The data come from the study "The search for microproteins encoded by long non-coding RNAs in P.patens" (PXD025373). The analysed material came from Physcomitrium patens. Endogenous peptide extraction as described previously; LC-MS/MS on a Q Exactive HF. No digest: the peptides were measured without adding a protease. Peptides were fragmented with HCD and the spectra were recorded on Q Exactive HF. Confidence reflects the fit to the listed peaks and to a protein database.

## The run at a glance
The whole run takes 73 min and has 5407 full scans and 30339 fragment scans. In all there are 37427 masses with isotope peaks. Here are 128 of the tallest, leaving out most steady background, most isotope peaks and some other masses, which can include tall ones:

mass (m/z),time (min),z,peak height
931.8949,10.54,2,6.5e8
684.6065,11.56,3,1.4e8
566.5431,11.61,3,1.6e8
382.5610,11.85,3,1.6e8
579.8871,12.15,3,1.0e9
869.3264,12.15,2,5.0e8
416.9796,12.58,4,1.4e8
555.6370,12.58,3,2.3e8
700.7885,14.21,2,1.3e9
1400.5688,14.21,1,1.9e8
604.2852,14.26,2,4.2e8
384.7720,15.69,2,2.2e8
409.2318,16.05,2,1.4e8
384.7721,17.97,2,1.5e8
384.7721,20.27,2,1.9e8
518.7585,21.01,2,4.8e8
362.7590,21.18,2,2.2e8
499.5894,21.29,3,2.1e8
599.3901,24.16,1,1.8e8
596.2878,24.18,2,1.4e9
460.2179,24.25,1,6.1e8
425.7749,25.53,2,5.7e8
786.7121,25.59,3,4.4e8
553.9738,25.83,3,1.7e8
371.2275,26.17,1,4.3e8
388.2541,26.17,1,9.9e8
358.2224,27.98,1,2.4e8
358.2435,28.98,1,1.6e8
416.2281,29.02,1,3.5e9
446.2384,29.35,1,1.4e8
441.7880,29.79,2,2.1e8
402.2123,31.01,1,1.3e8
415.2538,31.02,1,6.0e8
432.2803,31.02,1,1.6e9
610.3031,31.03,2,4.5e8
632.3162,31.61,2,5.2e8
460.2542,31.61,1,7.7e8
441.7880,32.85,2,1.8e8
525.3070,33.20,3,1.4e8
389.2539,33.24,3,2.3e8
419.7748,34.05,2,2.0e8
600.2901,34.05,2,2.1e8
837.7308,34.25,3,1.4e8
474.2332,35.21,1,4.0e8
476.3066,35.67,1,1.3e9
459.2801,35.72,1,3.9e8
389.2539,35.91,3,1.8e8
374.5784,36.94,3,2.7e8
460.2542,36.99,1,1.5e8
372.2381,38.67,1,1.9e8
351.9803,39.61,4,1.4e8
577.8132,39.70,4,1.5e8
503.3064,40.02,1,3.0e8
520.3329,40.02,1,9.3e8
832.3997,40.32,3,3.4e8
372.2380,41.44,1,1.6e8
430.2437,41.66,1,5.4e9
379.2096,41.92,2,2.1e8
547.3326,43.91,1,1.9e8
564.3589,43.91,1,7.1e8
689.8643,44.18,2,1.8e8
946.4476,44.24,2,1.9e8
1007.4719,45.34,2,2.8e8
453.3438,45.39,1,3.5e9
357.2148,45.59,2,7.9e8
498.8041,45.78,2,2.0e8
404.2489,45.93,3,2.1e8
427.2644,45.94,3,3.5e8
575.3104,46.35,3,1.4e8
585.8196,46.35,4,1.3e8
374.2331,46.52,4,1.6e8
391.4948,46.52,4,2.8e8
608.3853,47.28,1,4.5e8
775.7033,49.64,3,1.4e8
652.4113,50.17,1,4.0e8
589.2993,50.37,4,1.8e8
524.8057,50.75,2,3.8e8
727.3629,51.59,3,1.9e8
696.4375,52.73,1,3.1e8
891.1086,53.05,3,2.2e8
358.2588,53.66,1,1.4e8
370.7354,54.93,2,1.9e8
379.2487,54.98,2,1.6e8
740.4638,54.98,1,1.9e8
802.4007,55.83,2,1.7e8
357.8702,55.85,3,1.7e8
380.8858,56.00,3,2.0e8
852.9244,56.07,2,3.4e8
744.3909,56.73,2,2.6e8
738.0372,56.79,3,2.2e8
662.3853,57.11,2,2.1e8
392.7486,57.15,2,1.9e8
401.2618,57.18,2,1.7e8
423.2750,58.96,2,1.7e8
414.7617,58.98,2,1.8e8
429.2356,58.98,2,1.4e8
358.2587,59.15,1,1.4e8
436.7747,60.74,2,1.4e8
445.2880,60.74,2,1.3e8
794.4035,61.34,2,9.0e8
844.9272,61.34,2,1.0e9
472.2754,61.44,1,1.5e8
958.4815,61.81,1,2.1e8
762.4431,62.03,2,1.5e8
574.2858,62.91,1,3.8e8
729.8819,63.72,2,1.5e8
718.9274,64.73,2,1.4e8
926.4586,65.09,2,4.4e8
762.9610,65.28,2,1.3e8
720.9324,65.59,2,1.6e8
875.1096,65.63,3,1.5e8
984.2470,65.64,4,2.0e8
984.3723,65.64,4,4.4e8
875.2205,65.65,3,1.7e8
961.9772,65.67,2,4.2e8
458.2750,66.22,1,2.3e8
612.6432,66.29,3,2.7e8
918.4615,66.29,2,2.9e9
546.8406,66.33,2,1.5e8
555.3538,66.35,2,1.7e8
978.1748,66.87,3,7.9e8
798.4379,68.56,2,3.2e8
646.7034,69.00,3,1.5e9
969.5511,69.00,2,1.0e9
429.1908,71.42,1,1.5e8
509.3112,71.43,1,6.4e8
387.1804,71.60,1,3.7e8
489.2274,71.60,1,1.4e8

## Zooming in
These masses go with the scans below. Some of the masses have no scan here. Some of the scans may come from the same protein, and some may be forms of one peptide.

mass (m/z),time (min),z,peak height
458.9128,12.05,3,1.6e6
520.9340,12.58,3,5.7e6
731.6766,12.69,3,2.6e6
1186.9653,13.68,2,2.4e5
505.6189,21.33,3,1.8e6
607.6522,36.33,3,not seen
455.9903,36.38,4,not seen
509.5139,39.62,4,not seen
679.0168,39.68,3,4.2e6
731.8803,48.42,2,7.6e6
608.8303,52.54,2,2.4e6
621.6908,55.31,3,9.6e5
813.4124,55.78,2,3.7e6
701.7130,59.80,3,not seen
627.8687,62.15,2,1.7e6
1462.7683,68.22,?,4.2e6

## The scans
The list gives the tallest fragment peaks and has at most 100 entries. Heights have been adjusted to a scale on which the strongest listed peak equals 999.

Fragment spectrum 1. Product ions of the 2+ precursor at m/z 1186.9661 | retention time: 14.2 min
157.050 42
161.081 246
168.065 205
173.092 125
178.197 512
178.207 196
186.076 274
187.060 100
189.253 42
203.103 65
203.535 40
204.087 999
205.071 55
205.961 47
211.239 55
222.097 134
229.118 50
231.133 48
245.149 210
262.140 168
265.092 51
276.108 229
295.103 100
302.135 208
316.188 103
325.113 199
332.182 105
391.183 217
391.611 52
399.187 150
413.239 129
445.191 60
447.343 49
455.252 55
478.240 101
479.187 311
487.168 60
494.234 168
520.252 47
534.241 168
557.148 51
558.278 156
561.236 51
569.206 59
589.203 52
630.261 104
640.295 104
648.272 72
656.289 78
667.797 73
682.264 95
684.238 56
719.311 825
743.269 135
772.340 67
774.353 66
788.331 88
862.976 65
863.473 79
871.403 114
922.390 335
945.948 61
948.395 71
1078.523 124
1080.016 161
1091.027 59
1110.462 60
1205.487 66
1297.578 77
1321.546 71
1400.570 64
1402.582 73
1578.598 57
Marked peaks: no ion series assigned
Proposed peptide: no confident match

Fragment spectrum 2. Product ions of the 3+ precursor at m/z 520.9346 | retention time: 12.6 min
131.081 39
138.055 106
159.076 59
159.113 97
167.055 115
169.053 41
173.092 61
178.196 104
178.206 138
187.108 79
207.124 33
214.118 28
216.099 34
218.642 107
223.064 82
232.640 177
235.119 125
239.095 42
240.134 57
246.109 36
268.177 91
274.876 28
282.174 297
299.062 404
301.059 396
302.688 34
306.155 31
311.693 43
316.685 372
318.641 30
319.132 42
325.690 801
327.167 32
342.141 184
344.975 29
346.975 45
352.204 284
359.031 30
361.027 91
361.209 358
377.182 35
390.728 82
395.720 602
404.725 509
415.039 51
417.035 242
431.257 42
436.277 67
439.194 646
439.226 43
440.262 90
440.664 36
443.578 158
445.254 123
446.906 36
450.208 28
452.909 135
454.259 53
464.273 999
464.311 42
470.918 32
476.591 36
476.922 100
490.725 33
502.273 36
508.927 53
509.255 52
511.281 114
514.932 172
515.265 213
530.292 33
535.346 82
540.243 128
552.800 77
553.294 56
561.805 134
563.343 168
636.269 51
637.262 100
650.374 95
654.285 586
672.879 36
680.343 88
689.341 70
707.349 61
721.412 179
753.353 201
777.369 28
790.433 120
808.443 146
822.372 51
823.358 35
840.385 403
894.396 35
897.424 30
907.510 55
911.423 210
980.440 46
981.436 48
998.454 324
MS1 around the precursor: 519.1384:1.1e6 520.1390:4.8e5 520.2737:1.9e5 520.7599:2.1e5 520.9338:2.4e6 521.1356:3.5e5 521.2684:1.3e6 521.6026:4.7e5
Marked peaks:
m/z 342.141: y3 +HAD
m/z 439.194: y4 +P
m/z 540.243: y5 +T
m/z 654.285: y6 +N
m/z 753.353: y7 +V
m/z 377.182: y7^2+
m/z 840.385: y8 +S
m/z 911.423: y9 +A
m/z 998.454: y10 +S
m/z 464.273: b4
m/z 232.640: b4^2+
m/z 563.343: b5 +V
m/z 282.174: b5^2+
m/z 650.374: b6 +S
m/z 325.690: b6^2+
m/z 721.412: b7 +A
m/z 361.209: b7^2+
m/z 808.443: b8 +S
m/z 404.725: b8^2+
m/z 907.510: b9 +V
m/z 454.259: b9^2+
m/z 511.281: b10^2+ +N
m/z 561.805: b11^2+ +T
m/z 636.269: y6-18
m/z 637.262: y6-17
m/z 318.641: y6-18^2+
m/z 319.132: y6-17^2+
m/z 822.372: y8-18
m/z 823.358: y8-17
m/z 894.396: y9-17
m/z 980.440: y10-18
m/z 981.436: y10-17
m/z 490.725: y10-18^2+
m/z 316.685: b6-18^2+
m/z 352.204: b7-18^2+
m/z 790.433: b8-18
m/z 395.720: b8-18^2+
m/z 445.254: b9-18^2+
m/z 502.273: b10-18^2+
m/z 552.800: b11-18^2+
m/z 553.294: b11-17^2+
m/z 436.277: a4
m/z 535.346: a5
m/z 514.932: precursor-18^3+
m/z 515.265: precursor-17^3+
m/z 131.081: int. SA-28
m/z 159.076: int. SA
m/z 159.113: int. VS-28
m/z 187.108: int. VS
m/z 207.124: int. PH-28
m/z 214.118: int. VN
m/z 216.099: int. NT
m/z 235.119: int. PH
m/z 246.109: int. SAS
m/z 306.155: int. PHA
m/z 450.208: int. NTPH
Proposed peptide: VRAHVSASVNTPHAD
Estimated confidence: 99%
Protein: Uncharacterized protein (LOC112289478, A0A2K1JR32)

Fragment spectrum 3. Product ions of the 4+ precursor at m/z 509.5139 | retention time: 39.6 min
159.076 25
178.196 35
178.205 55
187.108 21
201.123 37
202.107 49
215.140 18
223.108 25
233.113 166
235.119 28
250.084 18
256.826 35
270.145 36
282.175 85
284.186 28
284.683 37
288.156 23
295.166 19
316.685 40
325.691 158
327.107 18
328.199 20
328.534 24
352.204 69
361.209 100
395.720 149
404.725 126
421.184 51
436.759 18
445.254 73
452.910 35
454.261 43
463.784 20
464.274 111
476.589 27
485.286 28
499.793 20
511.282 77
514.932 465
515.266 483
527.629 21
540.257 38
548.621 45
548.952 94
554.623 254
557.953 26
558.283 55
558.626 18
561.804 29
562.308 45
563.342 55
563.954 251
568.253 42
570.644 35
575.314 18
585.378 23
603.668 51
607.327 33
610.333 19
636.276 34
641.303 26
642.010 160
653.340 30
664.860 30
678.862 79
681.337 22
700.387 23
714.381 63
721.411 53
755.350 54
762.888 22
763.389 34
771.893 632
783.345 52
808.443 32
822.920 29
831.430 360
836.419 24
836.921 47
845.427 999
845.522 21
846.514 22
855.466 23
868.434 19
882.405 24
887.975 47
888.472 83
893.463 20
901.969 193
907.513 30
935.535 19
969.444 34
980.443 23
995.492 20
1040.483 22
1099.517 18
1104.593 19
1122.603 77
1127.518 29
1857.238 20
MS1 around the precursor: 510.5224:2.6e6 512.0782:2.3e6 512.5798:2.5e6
Against scan 2, the neutral mass is about 474.24 Da heavier. Recurring here: that scan's b7, b7^2+, b8, b8^2+, b9, b9^2+, b10^2+ and b11^2+.
Marked peaks:
m/z 233.113: y2 +VD
m/z 464.274: b4
m/z 563.342: b5 +V
m/z 282.175: b5^2+
m/z 325.691: b6^2+ +S
m/z 721.411: b7 +A
m/z 361.209: b7^2+
m/z 808.443: b8 +S
m/z 404.725: b8^2+
m/z 907.513: b9 +V
m/z 454.261: b9^2+
m/z 511.282: b10^2+ +N
m/z 1122.603: b11 +T
m/z 561.804: b11^2+
m/z 610.333: b12^2+ +P
m/z 678.862: b13^2+ +H
m/z 452.910: b13^3+
m/z 714.381: b14^2+ +A
m/z 476.589: b14^3+
m/z 771.893: b15^2+ +D
m/z 514.932: b15^3+
m/z 845.427: b16^2+ +F
m/z 563.954: b16^3+
m/z 901.969: b17^2+ +L
m/z 316.685: b6-18^2+
m/z 352.204: b7-18^2+
m/z 395.720: b8-18^2+
m/z 445.254: b9-18^2+
m/z 1104.593: b11-18
m/z 762.888: b15-18^2+
m/z 836.419: b16-18^2+
m/z 836.921: b16-17^2+
m/z 893.463: b17-17^2+
m/z 159.076: int. SA
m/z 187.108: int. VS
m/z 235.119: int. PH
m/z 421.184: int. PHAD
m/z 568.253: int. PHADF
m/z 681.337: int. PHADFL
m/z 515.266: b15^3+ 13C
m/z 763.389: b15-18^2+ 13C
Proposed peptide: VRAHVSASVNTPHADFLVD
Estimated confidence: 99%
Protein: Uncharacterized protein (LOC112289478, A0A2K1JR32)

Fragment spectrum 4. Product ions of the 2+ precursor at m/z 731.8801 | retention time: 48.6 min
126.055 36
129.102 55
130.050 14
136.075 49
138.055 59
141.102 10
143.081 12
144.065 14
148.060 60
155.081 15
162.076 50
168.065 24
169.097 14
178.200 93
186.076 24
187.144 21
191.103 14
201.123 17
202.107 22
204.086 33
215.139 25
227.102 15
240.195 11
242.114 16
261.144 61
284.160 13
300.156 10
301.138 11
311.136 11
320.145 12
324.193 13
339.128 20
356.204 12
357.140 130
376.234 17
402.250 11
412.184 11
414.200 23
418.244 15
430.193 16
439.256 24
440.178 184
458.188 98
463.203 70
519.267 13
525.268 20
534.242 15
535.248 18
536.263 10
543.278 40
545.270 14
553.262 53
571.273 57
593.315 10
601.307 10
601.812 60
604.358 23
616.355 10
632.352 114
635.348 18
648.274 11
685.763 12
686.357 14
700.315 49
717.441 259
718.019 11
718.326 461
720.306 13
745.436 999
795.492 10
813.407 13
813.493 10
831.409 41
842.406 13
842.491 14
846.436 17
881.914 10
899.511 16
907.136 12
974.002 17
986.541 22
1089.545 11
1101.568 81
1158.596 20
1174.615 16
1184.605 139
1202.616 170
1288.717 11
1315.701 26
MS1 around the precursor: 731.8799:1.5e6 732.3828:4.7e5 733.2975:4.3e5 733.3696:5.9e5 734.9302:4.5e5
Marked peaks:
m/z 148.060: y1 +E
m/z 261.144: y2 +I
m/z 718.326: y7
m/z 831.409: y8 +I
m/z 356.204: b4
m/z 519.267: b5 +Y
m/z 632.352: b6 +L
m/z 745.436: b7 +I
m/z 842.491: b8 +P
m/z 899.511: b9 +G
m/z 986.541: b10 +S
m/z 1101.568: b11 +D
m/z 1202.616: b12 +T
m/z 601.812: b12^2+
m/z 1315.701: b13 +I
m/z 130.050: y1-18
m/z 700.315: y7-18
m/z 1089.545: y10-18
m/z 1184.605: b12-18
m/z 604.358: a6
m/z 717.441: a7
m/z 1174.615: a12
m/z 155.081: int. PG
m/z 187.144: int. TI-28
m/z 215.139: int. TI
m/z 242.114: int. PGS
m/z 357.140: int. PGSD
m/z 458.188: int. PGSDT
m/z 571.273: int. PGSDTI
m/z 136.075: Imm-Y
Proposed peptide: ARGAYLIPGSDTIE
Estimated confidence: 99%
Protein: Uncharacterized protein (LOC112273540, A0A7I4BZP8)

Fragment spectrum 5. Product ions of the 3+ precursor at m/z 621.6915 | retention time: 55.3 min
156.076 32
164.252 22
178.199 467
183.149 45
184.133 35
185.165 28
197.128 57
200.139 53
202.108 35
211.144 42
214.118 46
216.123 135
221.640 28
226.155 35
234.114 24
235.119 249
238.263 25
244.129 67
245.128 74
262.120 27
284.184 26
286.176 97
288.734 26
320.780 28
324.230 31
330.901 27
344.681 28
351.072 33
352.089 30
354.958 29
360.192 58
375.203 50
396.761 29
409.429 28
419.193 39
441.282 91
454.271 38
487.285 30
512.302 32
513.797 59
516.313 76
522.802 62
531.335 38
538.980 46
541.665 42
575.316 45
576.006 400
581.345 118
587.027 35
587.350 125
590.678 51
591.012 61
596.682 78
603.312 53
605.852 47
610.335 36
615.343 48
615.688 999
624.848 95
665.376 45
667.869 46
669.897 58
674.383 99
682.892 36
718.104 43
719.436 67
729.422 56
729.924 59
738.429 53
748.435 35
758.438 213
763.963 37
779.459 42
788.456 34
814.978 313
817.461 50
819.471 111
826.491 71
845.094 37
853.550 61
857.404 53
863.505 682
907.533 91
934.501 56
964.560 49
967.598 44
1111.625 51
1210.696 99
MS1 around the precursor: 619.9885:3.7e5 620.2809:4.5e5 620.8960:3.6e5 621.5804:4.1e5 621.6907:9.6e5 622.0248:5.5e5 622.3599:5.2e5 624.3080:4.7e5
Marked peaks:
m/z 516.313: y6
m/z 819.471: y9 +GFV
m/z 934.501: y10 +D
m/z 758.438: y15^2+
m/z 814.978: y16^2+ +L
m/z 863.505: y17^2+ +P
m/z 576.006: y17^3+
m/z 235.119: b2 +HP
m/z 522.802: b9^2+
m/z 624.848: b11^2+ +GF
m/z 674.383: b12^2+ +V
m/z 738.429: b13^2+ +K
m/z 214.118: y3-18
m/z 513.797: b9-18^2+
m/z 665.376: b12-18^2+
m/z 729.422: b13-18^2+
m/z 615.688: precursor-18^3+
m/z 183.149: int. PL-28
m/z 211.144: int. PL
m/z 324.230: int. PLL
m/z 419.193: int. VDGF
m/z 729.924: b13-18^2+ 13C
Proposed peptide: HPLLNRVVDGFVKVGGVG
Estimated confidence: 90%
Protein: Uncharacterized protein (LOC112289478, A0A2K1JR32)

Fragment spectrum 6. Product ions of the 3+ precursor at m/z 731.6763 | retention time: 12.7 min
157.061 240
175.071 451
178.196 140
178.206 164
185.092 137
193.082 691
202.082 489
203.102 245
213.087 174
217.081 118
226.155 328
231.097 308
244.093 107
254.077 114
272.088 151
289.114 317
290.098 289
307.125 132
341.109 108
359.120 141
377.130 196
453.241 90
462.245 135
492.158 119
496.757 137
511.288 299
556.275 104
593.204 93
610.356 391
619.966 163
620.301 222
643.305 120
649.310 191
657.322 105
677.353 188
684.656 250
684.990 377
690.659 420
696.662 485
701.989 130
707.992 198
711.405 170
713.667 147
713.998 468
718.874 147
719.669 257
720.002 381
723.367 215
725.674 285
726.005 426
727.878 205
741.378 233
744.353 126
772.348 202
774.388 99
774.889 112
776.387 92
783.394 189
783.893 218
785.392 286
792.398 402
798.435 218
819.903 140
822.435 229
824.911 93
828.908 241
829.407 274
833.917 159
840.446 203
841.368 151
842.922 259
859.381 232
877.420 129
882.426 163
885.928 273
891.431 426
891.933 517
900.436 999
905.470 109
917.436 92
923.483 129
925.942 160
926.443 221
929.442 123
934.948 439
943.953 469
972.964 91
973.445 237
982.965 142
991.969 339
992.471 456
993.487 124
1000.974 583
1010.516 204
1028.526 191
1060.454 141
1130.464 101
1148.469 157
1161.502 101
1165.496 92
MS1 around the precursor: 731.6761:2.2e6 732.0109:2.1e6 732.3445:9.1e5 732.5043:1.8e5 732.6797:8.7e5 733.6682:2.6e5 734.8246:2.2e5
Marked peaks:
m/z 193.082: y2 +SS
m/z 307.125: y3 +N
m/z 1165.496: y11
m/z 231.097: b2 +ET
m/z 741.378: b7
m/z 840.446: b8 +V
m/z 1028.526: b10 +TS
m/z 727.878: b14^2+
m/z 792.398: b15^2+ +E
m/z 842.922: b16^2+ +T
m/z 900.436: b17^2+ +D
m/z 943.953: b18^2+ +S
m/z 1000.974: b19^2+ +N
m/z 175.071: y2-18
m/z 289.114: y3-18
m/z 290.098: y3-17
m/z 377.130: y4-17
m/z 492.158: y5-17
m/z 593.204: y6-17
m/z 1148.469: y11-17
m/z 972.964: y19-18^2+
m/z 973.445: y19-17^2+
m/z 213.087: b2-18
m/z 723.367: b7-18
m/z 822.435: b8-18
m/z 923.483: b9-18
m/z 462.245: b9-18^2+
m/z 1010.516: b10-18
m/z 718.874: b14-18^2+
m/z 783.394: b15-18^2+
m/z 783.893: b15-17^2+
m/z 833.917: b16-18^2+
m/z 891.431: b17-18^2+
m/z 934.948: b18-18^2+
m/z 991.969: b19-18^2+
m/z 203.102: a2
m/z 725.674: precursor-18^3+
m/z 726.005: precursor-17^3+
m/z 185.092: int. SP
m/z 202.082: int. NS
m/z 217.081: int. SE
m/z 226.155: int. PK
m/z 511.288: int. PKEGV
m/z 556.275: int. PKNSE
m/z 610.356: int. PKEGVV
m/z 657.322: int. PKNSET
m/z 891.933: b17-18^2+ 13C
m/z 992.471: b19-18^2+ 13C
Proposed peptide: ETPKEGVVTSPKNSETDSNSS
Estimated confidence: 99%
Protein: Sec-independent protein translocase protein TATA, chloroplastic (LOC112292936, A0A7I4F607)

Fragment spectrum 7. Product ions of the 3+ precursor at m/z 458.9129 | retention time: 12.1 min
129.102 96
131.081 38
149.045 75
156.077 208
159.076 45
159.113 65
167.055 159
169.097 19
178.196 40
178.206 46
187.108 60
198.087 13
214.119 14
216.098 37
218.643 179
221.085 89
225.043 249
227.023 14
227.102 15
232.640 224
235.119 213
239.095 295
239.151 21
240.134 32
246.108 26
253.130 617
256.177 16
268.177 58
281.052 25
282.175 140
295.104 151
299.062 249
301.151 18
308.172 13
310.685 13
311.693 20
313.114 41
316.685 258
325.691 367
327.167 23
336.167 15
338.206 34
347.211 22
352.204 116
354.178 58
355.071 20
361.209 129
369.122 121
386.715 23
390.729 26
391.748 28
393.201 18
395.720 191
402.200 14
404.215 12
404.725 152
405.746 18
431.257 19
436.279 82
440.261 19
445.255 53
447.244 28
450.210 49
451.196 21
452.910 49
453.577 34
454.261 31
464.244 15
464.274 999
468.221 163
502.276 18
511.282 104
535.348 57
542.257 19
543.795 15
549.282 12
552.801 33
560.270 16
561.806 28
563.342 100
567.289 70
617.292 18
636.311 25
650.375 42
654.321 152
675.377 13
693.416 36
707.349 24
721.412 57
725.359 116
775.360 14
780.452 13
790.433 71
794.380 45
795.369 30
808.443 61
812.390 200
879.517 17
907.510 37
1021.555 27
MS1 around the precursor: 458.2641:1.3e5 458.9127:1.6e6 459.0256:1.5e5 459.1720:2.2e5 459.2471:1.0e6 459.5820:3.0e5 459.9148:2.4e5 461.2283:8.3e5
Against scan 2, this peptide measures about 186.07 Da lighter. The peaks in common include that scan's b7, b7^2+, b8, b8^2+, b9, b9^2+, b10^2+ and b11^2+. Moved by the same mass: scan 2's y3 to 156.077 (y1 here), y4 to 253.130 (y2 here), y5 to 354.178 (y3 here), y6 to 468.221 (y4 here), y7 to 567.289 (y5 here).
Marked peaks:
m/z 156.077: y1 +H
m/z 253.130: y2 +P
m/z 354.178: y3 +T
m/z 468.221: y4 +N
m/z 567.289: y5 +V
m/z 654.321: y6 +S
m/z 725.359: y7 +A
m/z 812.390: y8 +S
m/z 256.177: b2 +VR
m/z 464.274: b4 +AH
m/z 232.640: b4^2+
m/z 563.342: b5 +V
m/z 282.175: b5^2+
m/z 650.375: b6 +S
m/z 325.691: b6^2+
m/z 721.412: b7 +A
m/z 361.209: b7^2+
m/z 808.443: b8 +S
m/z 404.725: b8^2+
m/z 907.510: b9 +V
m/z 454.261: b9^2+
m/z 1021.555: b10 +N
m/z 511.282: b10^2+
m/z 561.806: b11^2+ +T
m/z 235.119: y2-18
m/z 336.167: y3-18
m/z 450.210: y4-18
m/z 451.196: y4-17
m/z 549.282: y5-18
m/z 636.311: y6-18
m/z 707.349: y7-18
m/z 794.380: y8-18
m/z 795.369: y8-17
m/z 239.151: b2-17
m/z 447.244: b4-17
m/z 316.685: b6-18^2+
m/z 352.204: b7-18^2+
m/z 790.433: b8-18
m/z 395.720: b8-18^2+
m/z 445.255: b9-18^2+
m/z 502.276: b10-18^2+
m/z 552.801: b11-18^2+
m/z 436.279: a4
m/z 535.348: a5
m/z 693.416: a7
m/z 780.452: a8
m/z 879.517: a9
m/z 452.910: precursor-18^3+
m/z 131.081: int. SA-28
m/z 159.076: int. SA
m/z 159.113: int. VS-28
m/z 169.097: int. VS-18
m/z 187.108: int. VS
m/z 198.087: int. NT-18
m/z 214.119: int. VN
m/z 216.098: int. NT
m/z 246.108: int. SAS
m/z 301.151: int. SVN
m/z 308.172: int. AHV
m/z 402.200: int. SVNT
Proposed peptide: VRAHVSASVNTPH
Estimated confidence: 99%
Protein: Uncharacterized protein (LOC112289478, A0A2K1JR32)

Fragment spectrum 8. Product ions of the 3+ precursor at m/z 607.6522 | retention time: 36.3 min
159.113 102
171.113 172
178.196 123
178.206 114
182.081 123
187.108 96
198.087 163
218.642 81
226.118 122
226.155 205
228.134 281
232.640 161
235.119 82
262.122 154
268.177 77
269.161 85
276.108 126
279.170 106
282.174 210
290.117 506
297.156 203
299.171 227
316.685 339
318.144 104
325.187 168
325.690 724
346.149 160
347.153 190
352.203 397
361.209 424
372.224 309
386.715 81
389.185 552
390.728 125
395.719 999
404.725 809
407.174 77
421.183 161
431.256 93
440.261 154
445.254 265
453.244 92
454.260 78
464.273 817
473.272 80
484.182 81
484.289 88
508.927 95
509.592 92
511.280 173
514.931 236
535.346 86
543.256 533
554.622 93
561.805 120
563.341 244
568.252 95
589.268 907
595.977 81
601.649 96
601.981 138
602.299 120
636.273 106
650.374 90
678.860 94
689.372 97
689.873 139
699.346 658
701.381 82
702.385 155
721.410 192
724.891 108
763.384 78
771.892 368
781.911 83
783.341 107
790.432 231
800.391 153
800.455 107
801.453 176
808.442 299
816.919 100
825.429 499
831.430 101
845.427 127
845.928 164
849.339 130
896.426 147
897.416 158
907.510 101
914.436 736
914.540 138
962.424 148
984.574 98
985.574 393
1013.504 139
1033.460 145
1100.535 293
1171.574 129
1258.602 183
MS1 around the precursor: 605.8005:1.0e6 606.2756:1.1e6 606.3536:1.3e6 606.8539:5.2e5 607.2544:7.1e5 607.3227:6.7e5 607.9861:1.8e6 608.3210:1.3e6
Relative to scan 3, this peptide measures about 214.09 Da lighter. The peaks in common include scan 3's b8^2+, b9, b9^2+, b10^2+, b11^2+, b13^2+, b15^2+ and b16^2+.
Marked peaks:
m/z 279.170: y2 +FL
m/z 602.299: y5 +HAD
m/z 699.346: y6 +P
m/z 800.391: y7 +T
m/z 914.436: y8 +N
m/z 1013.504: y9 +V
m/z 1100.535: y10 +S
m/z 1171.574: y11 +A
m/z 1258.602: y12 +S
m/z 464.273: b4
m/z 232.640: b4^2+
m/z 563.341: b5 +V
m/z 282.174: b5^2+
m/z 650.374: b6 +S
m/z 325.690: b6^2+
m/z 721.410: b7 +A
m/z 361.209: b7^2+
m/z 808.442: b8 +S
m/z 404.725: b8^2+
m/z 907.510: b9 +V
m/z 454.260: b9^2+
m/z 511.280: b10^2+ +N
m/z 561.805: b11^2+ +T
m/z 678.860: b13^2+ +PH
m/z 771.892: b15^2+ +AD
m/z 845.427: b16^2+ +F
m/z 896.426: y8-18
m/z 897.416: y8-17
m/z 316.685: b6-18^2+
m/z 352.203: b7-18^2+
m/z 790.432: b8-18
m/z 395.719: b8-18^2+
m/z 445.254: b9-18^2+
m/z 763.384: b15-17^2+
m/z 535.346: a5
m/z 601.649: precursor-18^3+
m/z 601.981: precursor-17^3+
m/z 159.113: int. VS-28
m/z 187.108: int. VS
m/z 235.119: int. PH
m/z 421.183: int. PHAD
m/z 568.252: int. PHADF
m/z 845.928: b16^2+ 13C
Proposed peptide: VRAHVSASVNTPHADFL
Estimated confidence: 99%
Protein: Uncharacterized protein (LOC112289478, A0A2K1JR32)

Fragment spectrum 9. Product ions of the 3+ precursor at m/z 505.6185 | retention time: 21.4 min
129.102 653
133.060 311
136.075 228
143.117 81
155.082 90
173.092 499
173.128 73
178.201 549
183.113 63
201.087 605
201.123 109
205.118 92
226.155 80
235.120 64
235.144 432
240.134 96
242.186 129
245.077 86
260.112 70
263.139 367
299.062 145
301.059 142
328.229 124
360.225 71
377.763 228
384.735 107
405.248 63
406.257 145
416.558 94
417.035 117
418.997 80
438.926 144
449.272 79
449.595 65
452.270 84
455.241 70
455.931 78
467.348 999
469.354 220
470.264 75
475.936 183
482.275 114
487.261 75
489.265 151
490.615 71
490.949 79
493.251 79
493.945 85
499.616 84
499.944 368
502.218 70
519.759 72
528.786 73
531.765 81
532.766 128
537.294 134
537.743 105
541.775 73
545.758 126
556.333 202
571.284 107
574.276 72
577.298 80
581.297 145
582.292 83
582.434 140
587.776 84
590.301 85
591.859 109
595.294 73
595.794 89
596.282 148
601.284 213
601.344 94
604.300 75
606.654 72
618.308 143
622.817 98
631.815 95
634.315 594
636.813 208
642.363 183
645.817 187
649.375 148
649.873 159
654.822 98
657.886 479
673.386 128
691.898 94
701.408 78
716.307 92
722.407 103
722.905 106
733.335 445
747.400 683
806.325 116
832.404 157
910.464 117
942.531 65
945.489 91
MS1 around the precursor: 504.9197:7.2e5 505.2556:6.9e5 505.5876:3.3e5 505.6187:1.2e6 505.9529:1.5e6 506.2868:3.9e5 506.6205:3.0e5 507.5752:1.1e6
Marked peaks:
m/z 133.060: y1 +N
m/z 360.225: y3 +KV
m/z 489.265: y4 +E
m/z 618.308: y5 +E
m/z 733.335: y6 +D
m/z 832.404: y7 +V
m/z 945.489: y8 +I
m/z 537.294: y9^2+ +K
m/z 601.344: y10^2+ +K
m/z 657.886: y11^2+ +L
m/z 438.926: y11^3+
m/z 722.407: y12^2+ +E
m/z 201.087: b2 +AE
m/z 449.272: b8^2+
m/z 642.363: b11^2+ +EEK
m/z 691.898: b12^2+ +V
m/z 601.284: y5-17
m/z 716.307: y6-17
m/z 528.786: y9-17^2+
m/z 649.375: y11-17^2+
m/z 173.092: a2
m/z 499.616: precursor-18^3+
m/z 499.944: precursor-17^3+
m/z 502.218: int. DEEK
m/z 649.873: y11-17^2+ 13C
m/z 722.905: y12^2+ 13C
Proposed peptide: AELKKIVDEEKVN
Estimated confidence: 99%
Protein: Uncharacterized protein (LOC112273540, A0A7I4BZP8)

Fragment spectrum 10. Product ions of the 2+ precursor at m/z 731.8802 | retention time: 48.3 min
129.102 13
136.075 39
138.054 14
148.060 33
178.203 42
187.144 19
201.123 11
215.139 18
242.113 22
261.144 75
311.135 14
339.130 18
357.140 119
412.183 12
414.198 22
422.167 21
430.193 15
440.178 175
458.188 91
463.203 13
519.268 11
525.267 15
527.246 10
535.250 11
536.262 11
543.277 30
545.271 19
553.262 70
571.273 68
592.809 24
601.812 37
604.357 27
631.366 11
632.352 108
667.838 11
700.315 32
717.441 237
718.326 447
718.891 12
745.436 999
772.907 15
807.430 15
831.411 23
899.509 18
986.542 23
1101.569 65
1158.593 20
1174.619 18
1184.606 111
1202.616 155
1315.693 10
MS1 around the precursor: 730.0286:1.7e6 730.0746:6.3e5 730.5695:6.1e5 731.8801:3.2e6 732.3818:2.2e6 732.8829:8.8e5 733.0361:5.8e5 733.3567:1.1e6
The same precursor as scan 4 and at about the same time. The peaks in common include that scan's b11, b12, b12^2+, b13, y1, y2, y7 and y8.
Marked peaks:
m/z 148.060: y1 +E
m/z 261.144: y2 +I
m/z 718.326: y7
m/z 831.411: y8 +I
m/z 519.268: b5
m/z 632.352: b6 +L
m/z 745.436: b7 +I
m/z 899.509: b9 +PG
m/z 986.542: b10 +S
m/z 1101.569: b11 +D
m/z 1202.616: b12 +T
m/z 601.812: b12^2+
m/z 1315.693: b13 +I
m/z 700.315: y7-18
m/z 1184.606: b12-18
m/z 592.809: b12-18^2+
m/z 604.357: a6
m/z 717.441: a7
m/z 1174.619: a12
m/z 187.144: int. TI-28
m/z 215.139: int. TI
m/z 242.113: int. PGS
m/z 357.140: int. PGSD
m/z 458.188: int. PGSDT
m/z 571.273: int. PGSDTI
m/z 136.075: Imm-Y
Proposed peptide: ARGAYLIPGSDTIE
Estimated confidence: 99%
Protein: Uncharacterized protein (LOC112273540, A0A7I4BZP8)

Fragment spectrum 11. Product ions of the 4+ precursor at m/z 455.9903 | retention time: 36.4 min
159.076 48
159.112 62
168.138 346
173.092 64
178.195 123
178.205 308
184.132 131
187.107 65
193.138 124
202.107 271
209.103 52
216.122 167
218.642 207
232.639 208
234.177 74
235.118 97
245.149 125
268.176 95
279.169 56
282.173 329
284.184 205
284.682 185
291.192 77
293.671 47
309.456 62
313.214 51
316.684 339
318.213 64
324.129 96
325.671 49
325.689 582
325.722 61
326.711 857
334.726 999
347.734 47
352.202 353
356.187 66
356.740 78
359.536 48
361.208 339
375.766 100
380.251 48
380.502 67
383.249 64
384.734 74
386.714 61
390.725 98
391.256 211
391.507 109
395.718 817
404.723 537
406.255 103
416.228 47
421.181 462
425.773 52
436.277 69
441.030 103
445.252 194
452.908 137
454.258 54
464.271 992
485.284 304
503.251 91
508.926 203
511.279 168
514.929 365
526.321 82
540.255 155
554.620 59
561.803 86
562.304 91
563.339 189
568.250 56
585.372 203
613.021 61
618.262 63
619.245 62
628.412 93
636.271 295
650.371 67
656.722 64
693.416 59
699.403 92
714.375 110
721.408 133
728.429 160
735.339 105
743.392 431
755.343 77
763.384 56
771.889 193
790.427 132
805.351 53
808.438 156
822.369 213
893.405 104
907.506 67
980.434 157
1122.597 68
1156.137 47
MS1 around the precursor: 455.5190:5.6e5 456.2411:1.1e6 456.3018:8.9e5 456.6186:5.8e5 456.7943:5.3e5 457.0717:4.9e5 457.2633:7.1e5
Same neutral mass as scan 8, at another charge and at about the same time. Shared peaks include that scan's b8, b8^2+, b9, b9^2+, b10^2+, b11^2+, b15^2+ and y2.
Marked peaks:
m/z 279.169: y2 +FL
m/z 464.271: b4
m/z 232.639: b4^2+
m/z 563.339: b5 +V
m/z 282.173: b5^2+
m/z 650.371: b6 +S
m/z 325.689: b6^2+
m/z 721.408: b7 +A
m/z 361.208: b7^2+
m/z 808.438: b8 +S
m/z 404.723: b8^2+
m/z 907.506: b9 +V
m/z 454.258: b9^2+
m/z 511.279: b10^2+ +N
m/z 1122.597: b11 +T
m/z 561.803: b11^2+
m/z 452.908: b13^3+ +PH
m/z 714.375: b14^2+ +A
m/z 771.889: b15^2+ +D
m/z 514.929: b15^3+
m/z 316.684: b6-18^2+
m/z 352.202: b7-18^2+
m/z 790.427: b8-18
m/z 395.718: b8-18^2+
m/z 445.252: b9-18^2+
m/z 763.384: b15-17^2+
m/z 436.277: a4
m/z 693.416: a7
m/z 324.129: int. HAD
m/z 421.181: int. PHAD
m/z 568.250: int. PHADF
m/z 562.304: b11^2+ 13C
Proposed peptide: VRAHVSASVNTPHADFL
Estimated confidence: 99%
Protein: Uncharacterized protein (LOC112289478, A0A2K1JR32)

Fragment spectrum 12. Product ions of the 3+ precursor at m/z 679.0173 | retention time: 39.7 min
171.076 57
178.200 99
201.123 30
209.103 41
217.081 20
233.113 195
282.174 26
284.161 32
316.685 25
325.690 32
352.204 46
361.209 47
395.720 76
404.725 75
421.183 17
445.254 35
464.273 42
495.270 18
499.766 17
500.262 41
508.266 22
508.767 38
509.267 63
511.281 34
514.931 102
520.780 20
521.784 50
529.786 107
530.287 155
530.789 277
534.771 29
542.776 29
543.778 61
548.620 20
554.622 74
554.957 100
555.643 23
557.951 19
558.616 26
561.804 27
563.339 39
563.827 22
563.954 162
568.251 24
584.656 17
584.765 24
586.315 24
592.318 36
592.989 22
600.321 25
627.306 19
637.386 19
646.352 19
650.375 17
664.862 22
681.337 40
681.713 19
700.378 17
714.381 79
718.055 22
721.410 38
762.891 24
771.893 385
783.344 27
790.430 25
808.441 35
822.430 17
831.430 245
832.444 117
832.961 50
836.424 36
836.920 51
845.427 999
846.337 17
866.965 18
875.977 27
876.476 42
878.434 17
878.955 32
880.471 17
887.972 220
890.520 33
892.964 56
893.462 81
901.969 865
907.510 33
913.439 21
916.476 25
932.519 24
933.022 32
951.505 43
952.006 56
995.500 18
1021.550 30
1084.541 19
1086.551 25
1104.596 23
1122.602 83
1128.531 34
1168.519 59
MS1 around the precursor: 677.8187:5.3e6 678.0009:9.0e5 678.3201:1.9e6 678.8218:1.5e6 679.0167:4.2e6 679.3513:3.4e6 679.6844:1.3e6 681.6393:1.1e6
Same neutral mass as scan 3, at another charge and at about the same time. The peaks in common include that scan's b10^2+, b11, b11^2+, b14^2+, b15^2+, b16^2+, b17^2+ and y2.
Marked peaks:
m/z 233.113: y2 +VD
m/z 913.439: y8
m/z 1128.531: y10 +NT
m/z 464.273: b4
m/z 563.339: b5 +V
m/z 282.174: b5^2+
m/z 650.375: b6 +S
m/z 325.690: b6^2+
m/z 721.410: b7 +A
m/z 361.209: b7^2+
m/z 808.441: b8 +S
m/z 404.725: b8^2+
m/z 907.510: b9 +V
m/z 1021.550: b10 +N
m/z 511.281: b10^2+
m/z 1122.602: b11 +T
m/z 561.804: b11^2+
m/z 714.381: b14^2+ +PHA
m/z 771.893: b15^2+ +D
m/z 845.427: b16^2+ +F
m/z 901.969: b17^2+ +L
m/z 951.505: b18^2+ +V
m/z 316.685: b6-18^2+
m/z 352.204: b7-18^2+
m/z 790.430: b8-18
m/z 395.720: b8-18^2+
m/z 445.254: b9-18^2+
m/z 1104.596: b11-18
m/z 762.891: b15-18^2+
m/z 836.424: b16-18^2+
m/z 836.920: b16-17^2+
m/z 892.964: b17-18^2+
m/z 893.462: b17-17^2+
m/z 209.103: int. AH
m/z 421.183: int. PHAD
m/z 568.251: int. PHADF
m/z 681.337: int. PHADFL
m/z 952.006: b18^2+ 13C
Proposed peptide: VRAHVSASVNTPHADFLVD
Estimated confidence: 99%
Protein: Uncharacterized protein (LOC112289478, A0A2K1JR32)

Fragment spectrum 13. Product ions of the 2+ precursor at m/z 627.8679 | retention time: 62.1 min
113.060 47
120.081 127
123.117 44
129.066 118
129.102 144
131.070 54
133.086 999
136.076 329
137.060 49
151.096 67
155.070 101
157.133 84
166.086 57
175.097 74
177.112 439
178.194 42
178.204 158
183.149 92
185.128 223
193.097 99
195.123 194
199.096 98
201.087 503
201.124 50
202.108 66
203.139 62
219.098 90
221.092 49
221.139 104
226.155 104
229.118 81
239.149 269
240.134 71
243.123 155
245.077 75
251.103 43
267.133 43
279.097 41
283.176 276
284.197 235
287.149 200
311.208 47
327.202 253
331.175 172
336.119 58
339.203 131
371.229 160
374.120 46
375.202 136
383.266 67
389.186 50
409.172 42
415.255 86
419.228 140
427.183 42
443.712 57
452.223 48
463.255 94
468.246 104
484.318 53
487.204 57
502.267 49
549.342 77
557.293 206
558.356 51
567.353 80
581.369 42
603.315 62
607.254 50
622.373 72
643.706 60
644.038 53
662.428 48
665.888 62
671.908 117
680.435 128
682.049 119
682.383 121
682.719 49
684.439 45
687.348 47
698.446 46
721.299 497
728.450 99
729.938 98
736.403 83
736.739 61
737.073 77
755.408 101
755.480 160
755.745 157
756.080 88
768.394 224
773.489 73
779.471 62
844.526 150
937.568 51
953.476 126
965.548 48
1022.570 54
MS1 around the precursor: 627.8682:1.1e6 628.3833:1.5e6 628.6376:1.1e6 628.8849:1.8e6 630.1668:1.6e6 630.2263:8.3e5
Marked peaks:
m/z 219.098: y2 +EA
m/z 557.293: y6
m/z 185.128: b2 +AL
m/z 284.197: b3 +V
m/z 383.266: b4 +V
m/z 484.318: b5 +T
m/z 698.446: b7 +TL
m/z 937.568: b10 +PAA
m/z 201.087: y2-18
m/z 567.353: b6-18
m/z 680.435: b7-18
m/z 157.133: a2
Proposed peptide: ALVVTTLPAAVEA
Estimated confidence: 90%
Protein: Uncharacterized protein (LOC112273540, A0A7I4BZP8)

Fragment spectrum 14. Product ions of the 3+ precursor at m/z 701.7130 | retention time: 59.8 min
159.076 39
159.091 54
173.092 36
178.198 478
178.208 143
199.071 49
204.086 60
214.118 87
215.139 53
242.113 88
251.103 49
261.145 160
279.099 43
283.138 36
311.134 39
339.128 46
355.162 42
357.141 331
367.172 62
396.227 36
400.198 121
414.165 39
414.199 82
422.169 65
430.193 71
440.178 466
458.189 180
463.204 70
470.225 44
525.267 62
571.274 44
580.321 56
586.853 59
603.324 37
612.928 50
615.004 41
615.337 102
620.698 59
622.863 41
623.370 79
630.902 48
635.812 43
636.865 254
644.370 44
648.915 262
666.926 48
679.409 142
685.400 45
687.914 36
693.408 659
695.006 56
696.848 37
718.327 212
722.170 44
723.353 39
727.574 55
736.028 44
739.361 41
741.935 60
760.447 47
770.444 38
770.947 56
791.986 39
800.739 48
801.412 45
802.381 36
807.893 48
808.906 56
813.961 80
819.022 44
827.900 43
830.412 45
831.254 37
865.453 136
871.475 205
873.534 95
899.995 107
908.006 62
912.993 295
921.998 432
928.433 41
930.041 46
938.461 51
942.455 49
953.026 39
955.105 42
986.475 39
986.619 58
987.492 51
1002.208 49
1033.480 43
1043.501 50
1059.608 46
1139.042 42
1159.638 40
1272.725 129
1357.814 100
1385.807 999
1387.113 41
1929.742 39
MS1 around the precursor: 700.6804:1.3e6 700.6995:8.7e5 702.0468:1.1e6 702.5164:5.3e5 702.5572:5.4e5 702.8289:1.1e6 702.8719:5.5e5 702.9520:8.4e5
Compared with scan 10, the neutral mass is about 640.37 Da heavier. The peaks in common include scan 10's y2 and y7. Moved by the same mass, divided by the ion's charge: scan 10's b5 to 1159.638 (b10 here), b6 to 1272.725 (b11 here), b7 to 1385.807 (b12 here), b12^2+ to 921.998 (b17^2+ here).
Marked peaks:
m/z 261.145: y2 +IE
m/z 718.327: y7
m/z 214.118: b2 +VN
m/z 400.198: b3 +W
m/z 1159.638: b10
m/z 580.321: b10^2+
m/z 1272.725: b11 +L
m/z 636.865: b11^2+
m/z 1385.807: b12 +I
m/z 693.408: b12^2+
m/z 741.935: b13^2+ +P
m/z 770.444: b14^2+ +G
m/z 813.961: b15^2+ +S
m/z 871.475: b16^2+ +D
m/z 921.998: b17^2+ +T
m/z 623.370: b5-18
m/z 912.993: b17-18^2+
m/z 1357.814: a12
m/z 215.139: int. TI
m/z 242.113: int. PGS
m/z 357.141: int. PGSD
m/z 458.189: int. PGSDT
m/z 571.274: int. PGSDTI
m/z 159.091: Imm-W
m/z 770.947: b14^2+ 13C
Proposed peptide: VNWLKARGAYLIPGSDTIE
Estimated confidence: 99%
Protein: Uncharacterized protein (LOC112273540, A0A7I4BZP8)

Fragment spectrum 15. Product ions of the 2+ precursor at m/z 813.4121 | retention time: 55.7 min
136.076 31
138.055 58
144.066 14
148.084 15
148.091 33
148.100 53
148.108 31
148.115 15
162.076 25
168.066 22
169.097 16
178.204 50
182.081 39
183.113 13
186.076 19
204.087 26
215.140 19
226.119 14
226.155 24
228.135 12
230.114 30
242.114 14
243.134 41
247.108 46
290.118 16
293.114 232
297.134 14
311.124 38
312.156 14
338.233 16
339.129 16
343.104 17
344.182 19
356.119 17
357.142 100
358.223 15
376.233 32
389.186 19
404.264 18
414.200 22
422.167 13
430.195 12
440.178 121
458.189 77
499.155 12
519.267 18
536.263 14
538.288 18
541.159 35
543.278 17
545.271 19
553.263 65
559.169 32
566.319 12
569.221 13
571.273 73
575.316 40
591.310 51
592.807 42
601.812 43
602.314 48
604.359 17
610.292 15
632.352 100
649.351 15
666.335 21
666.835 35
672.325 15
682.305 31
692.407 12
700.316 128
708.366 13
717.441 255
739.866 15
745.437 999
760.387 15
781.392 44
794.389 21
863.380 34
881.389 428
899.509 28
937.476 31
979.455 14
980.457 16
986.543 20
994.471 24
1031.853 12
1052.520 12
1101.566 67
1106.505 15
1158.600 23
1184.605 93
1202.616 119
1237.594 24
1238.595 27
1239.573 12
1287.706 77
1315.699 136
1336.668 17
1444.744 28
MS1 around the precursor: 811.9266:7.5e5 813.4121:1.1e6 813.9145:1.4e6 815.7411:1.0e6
Against scan 10, the neutral mass is about 163.06 Da heavier. The peaks in common include that scan's b6, b7, b9, b10, b11, b12, b12^2+ and b13. Shifted by that mass: scan 10's y1 to 311.124 (y2 here), y7 to 881.389 (y8 here), y8 to 994.471 (y9 here).
Marked peaks:
m/z 182.081: y1 +Y
m/z 311.124: y2 +E
m/z 881.389: y8
m/z 994.471: y9 +I
m/z 519.267: b5
m/z 632.352: b6 +L
m/z 745.437: b7 +I
m/z 899.509: b9 +PG
m/z 986.543: b10 +S
m/z 1101.566: b11 +D
m/z 1202.616: b12 +T
m/z 601.812: b12^2+
m/z 1315.699: b13 +I
m/z 1444.744: b14 +E
m/z 293.114: y2-18
m/z 863.380: y8-18
m/z 1184.605: b12-18
m/z 592.807: b12-18^2+
m/z 649.351: b13-18^2+
m/z 604.359: a6
m/z 717.441: a7
m/z 1287.706: a13
m/z 215.140: int. TI
m/z 242.114: int. PGS
m/z 243.134: int. IE
m/z 344.182: int. TIE
m/z 357.142: int. PGSD
m/z 458.189: int. PGSDT
m/z 571.273: int. PGSDTI
m/z 136.076: Imm-Y
m/z 602.314: b12^2+ 13C
Proposed peptide: ARGAYLIPGSDTIEY
Estimated confidence: 99%
Protein: Uncharacterized protein (LOC112273540, A0A7I4BZP8)

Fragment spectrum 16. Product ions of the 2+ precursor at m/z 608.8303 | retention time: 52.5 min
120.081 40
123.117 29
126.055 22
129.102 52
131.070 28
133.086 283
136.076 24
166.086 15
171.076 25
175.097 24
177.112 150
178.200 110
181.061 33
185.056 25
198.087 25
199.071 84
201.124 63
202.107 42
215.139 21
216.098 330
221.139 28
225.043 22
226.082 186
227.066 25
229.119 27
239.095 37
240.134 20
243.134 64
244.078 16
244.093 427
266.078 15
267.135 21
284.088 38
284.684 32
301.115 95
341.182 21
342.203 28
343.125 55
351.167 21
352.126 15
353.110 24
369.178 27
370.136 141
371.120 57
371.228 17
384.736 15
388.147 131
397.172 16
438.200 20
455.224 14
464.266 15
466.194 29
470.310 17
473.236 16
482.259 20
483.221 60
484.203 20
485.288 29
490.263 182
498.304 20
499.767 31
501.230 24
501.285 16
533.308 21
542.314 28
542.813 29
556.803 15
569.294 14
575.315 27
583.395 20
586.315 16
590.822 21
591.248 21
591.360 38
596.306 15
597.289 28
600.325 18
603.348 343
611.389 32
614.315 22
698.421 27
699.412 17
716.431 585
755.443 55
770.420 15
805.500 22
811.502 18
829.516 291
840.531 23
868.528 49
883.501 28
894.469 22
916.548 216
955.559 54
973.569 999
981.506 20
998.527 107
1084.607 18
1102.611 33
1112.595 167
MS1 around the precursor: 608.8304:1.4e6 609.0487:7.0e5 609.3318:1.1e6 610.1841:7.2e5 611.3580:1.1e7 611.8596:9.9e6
Marked peaks:
m/z 490.263: y4
m/z 603.348: y5 +I
m/z 716.431: y6 +L
m/z 829.516: y7 +I
m/z 916.548: y8 +S
m/z 973.569: y9 +G
m/z 1102.611: y10 +E
m/z 244.093: b2 +NE
m/z 301.115: b3 +G
m/z 388.147: b4 +S
m/z 501.230: b5 +I
m/z 614.315: b6 +L
m/z 883.501: b8 +IR
m/z 998.527: b9 +D
m/z 499.767: b9^2+
m/z 201.124: y2-18
m/z 473.236: y4-17
m/z 586.315: y5-17
m/z 698.421: y6-18
m/z 811.502: y7-18
m/z 955.559: y9-18
m/z 1084.607: y10-18
m/z 226.082: b2-18
m/z 227.066: b2-17
m/z 284.088: b3-17
m/z 370.136: b4-18
m/z 371.120: b4-17
m/z 483.221: b5-18
m/z 484.203: b5-17
m/z 596.306: b6-18
m/z 597.289: b6-17
m/z 981.506: b9-17
m/z 216.098: a2
m/z 229.119: int. DL
m/z 371.228: int. GSIL
m/z 498.304: int. LIRD
Proposed peptide: NEGSILIRDLS
Estimated confidence: 99%
Protein: Uncharacterized protein (LOC112273540, A0A7I4BZP8)

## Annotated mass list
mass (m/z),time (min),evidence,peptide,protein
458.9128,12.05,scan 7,VRAHVSASVNTPH,Uncharacterized protein (A0A2K1JR32)
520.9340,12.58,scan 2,VRAHVSASVNTPHAD,Uncharacterized protein (A0A2K1JR32)
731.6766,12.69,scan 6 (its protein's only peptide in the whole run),ETPKEGVVTSPKNSETDSNSS,"Sec-independent protein translocase protein TATA, chloroplastic (A0A7I4F607) (rests on one peptide)"
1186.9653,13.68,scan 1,unlabelled,-
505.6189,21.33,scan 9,AELKKIVDEEKVN,Uncharacterized protein (A0A7I4BZP8)
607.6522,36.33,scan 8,VRAHVSASVNTPHADFL,Uncharacterized protein (A0A2K1JR32)
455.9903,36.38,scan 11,VRAHVSASVNTPHADFL,Uncharacterized protein (A0A2K1JR32)
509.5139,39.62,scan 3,VRAHVSASVNTPHADFLVD,Uncharacterized protein (A0A2K1JR32)
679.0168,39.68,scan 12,VRAHVSASVNTPHADFLVD,Uncharacterized protein (A0A2K1JR32)
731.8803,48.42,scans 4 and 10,ARGAYLIPGSDTIE,Uncharacterized protein (A0A7I4BZP8)
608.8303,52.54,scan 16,NEGSILIRDLS,Uncharacterized protein (A0A7I4BZP8)
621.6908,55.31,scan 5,HPLLNRVVDGFVKVGGVG,Uncharacterized protein (A0A2K1JR32)
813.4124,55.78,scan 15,ARGAYLIPGSDTIEY,Uncharacterized protein (A0A7I4BZP8)
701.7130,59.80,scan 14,VNWLKARGAYLIPGSDTIE,Uncharacterized protein (A0A7I4BZP8)
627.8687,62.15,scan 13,ALVVTTLPAAVEA,Uncharacterized protein (A0A7I4BZP8)
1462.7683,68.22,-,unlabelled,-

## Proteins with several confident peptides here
- Scans 2, 3, 5, 7, 8, 11 and 12: 5 peptides of Uncharacterized protein (LOC112289478, A0A2K1JR32). These scans cover residues 112-130 and 133-150 of its 257 residues.
- Scans 4, 9, 10, 13, 14, 15 and 16: 6 peptides of Uncharacterized protein (LOC112273540, A0A7I4BZP8). These scans cover residues 44-56, 88-98 and 186-216 of its 217 residues.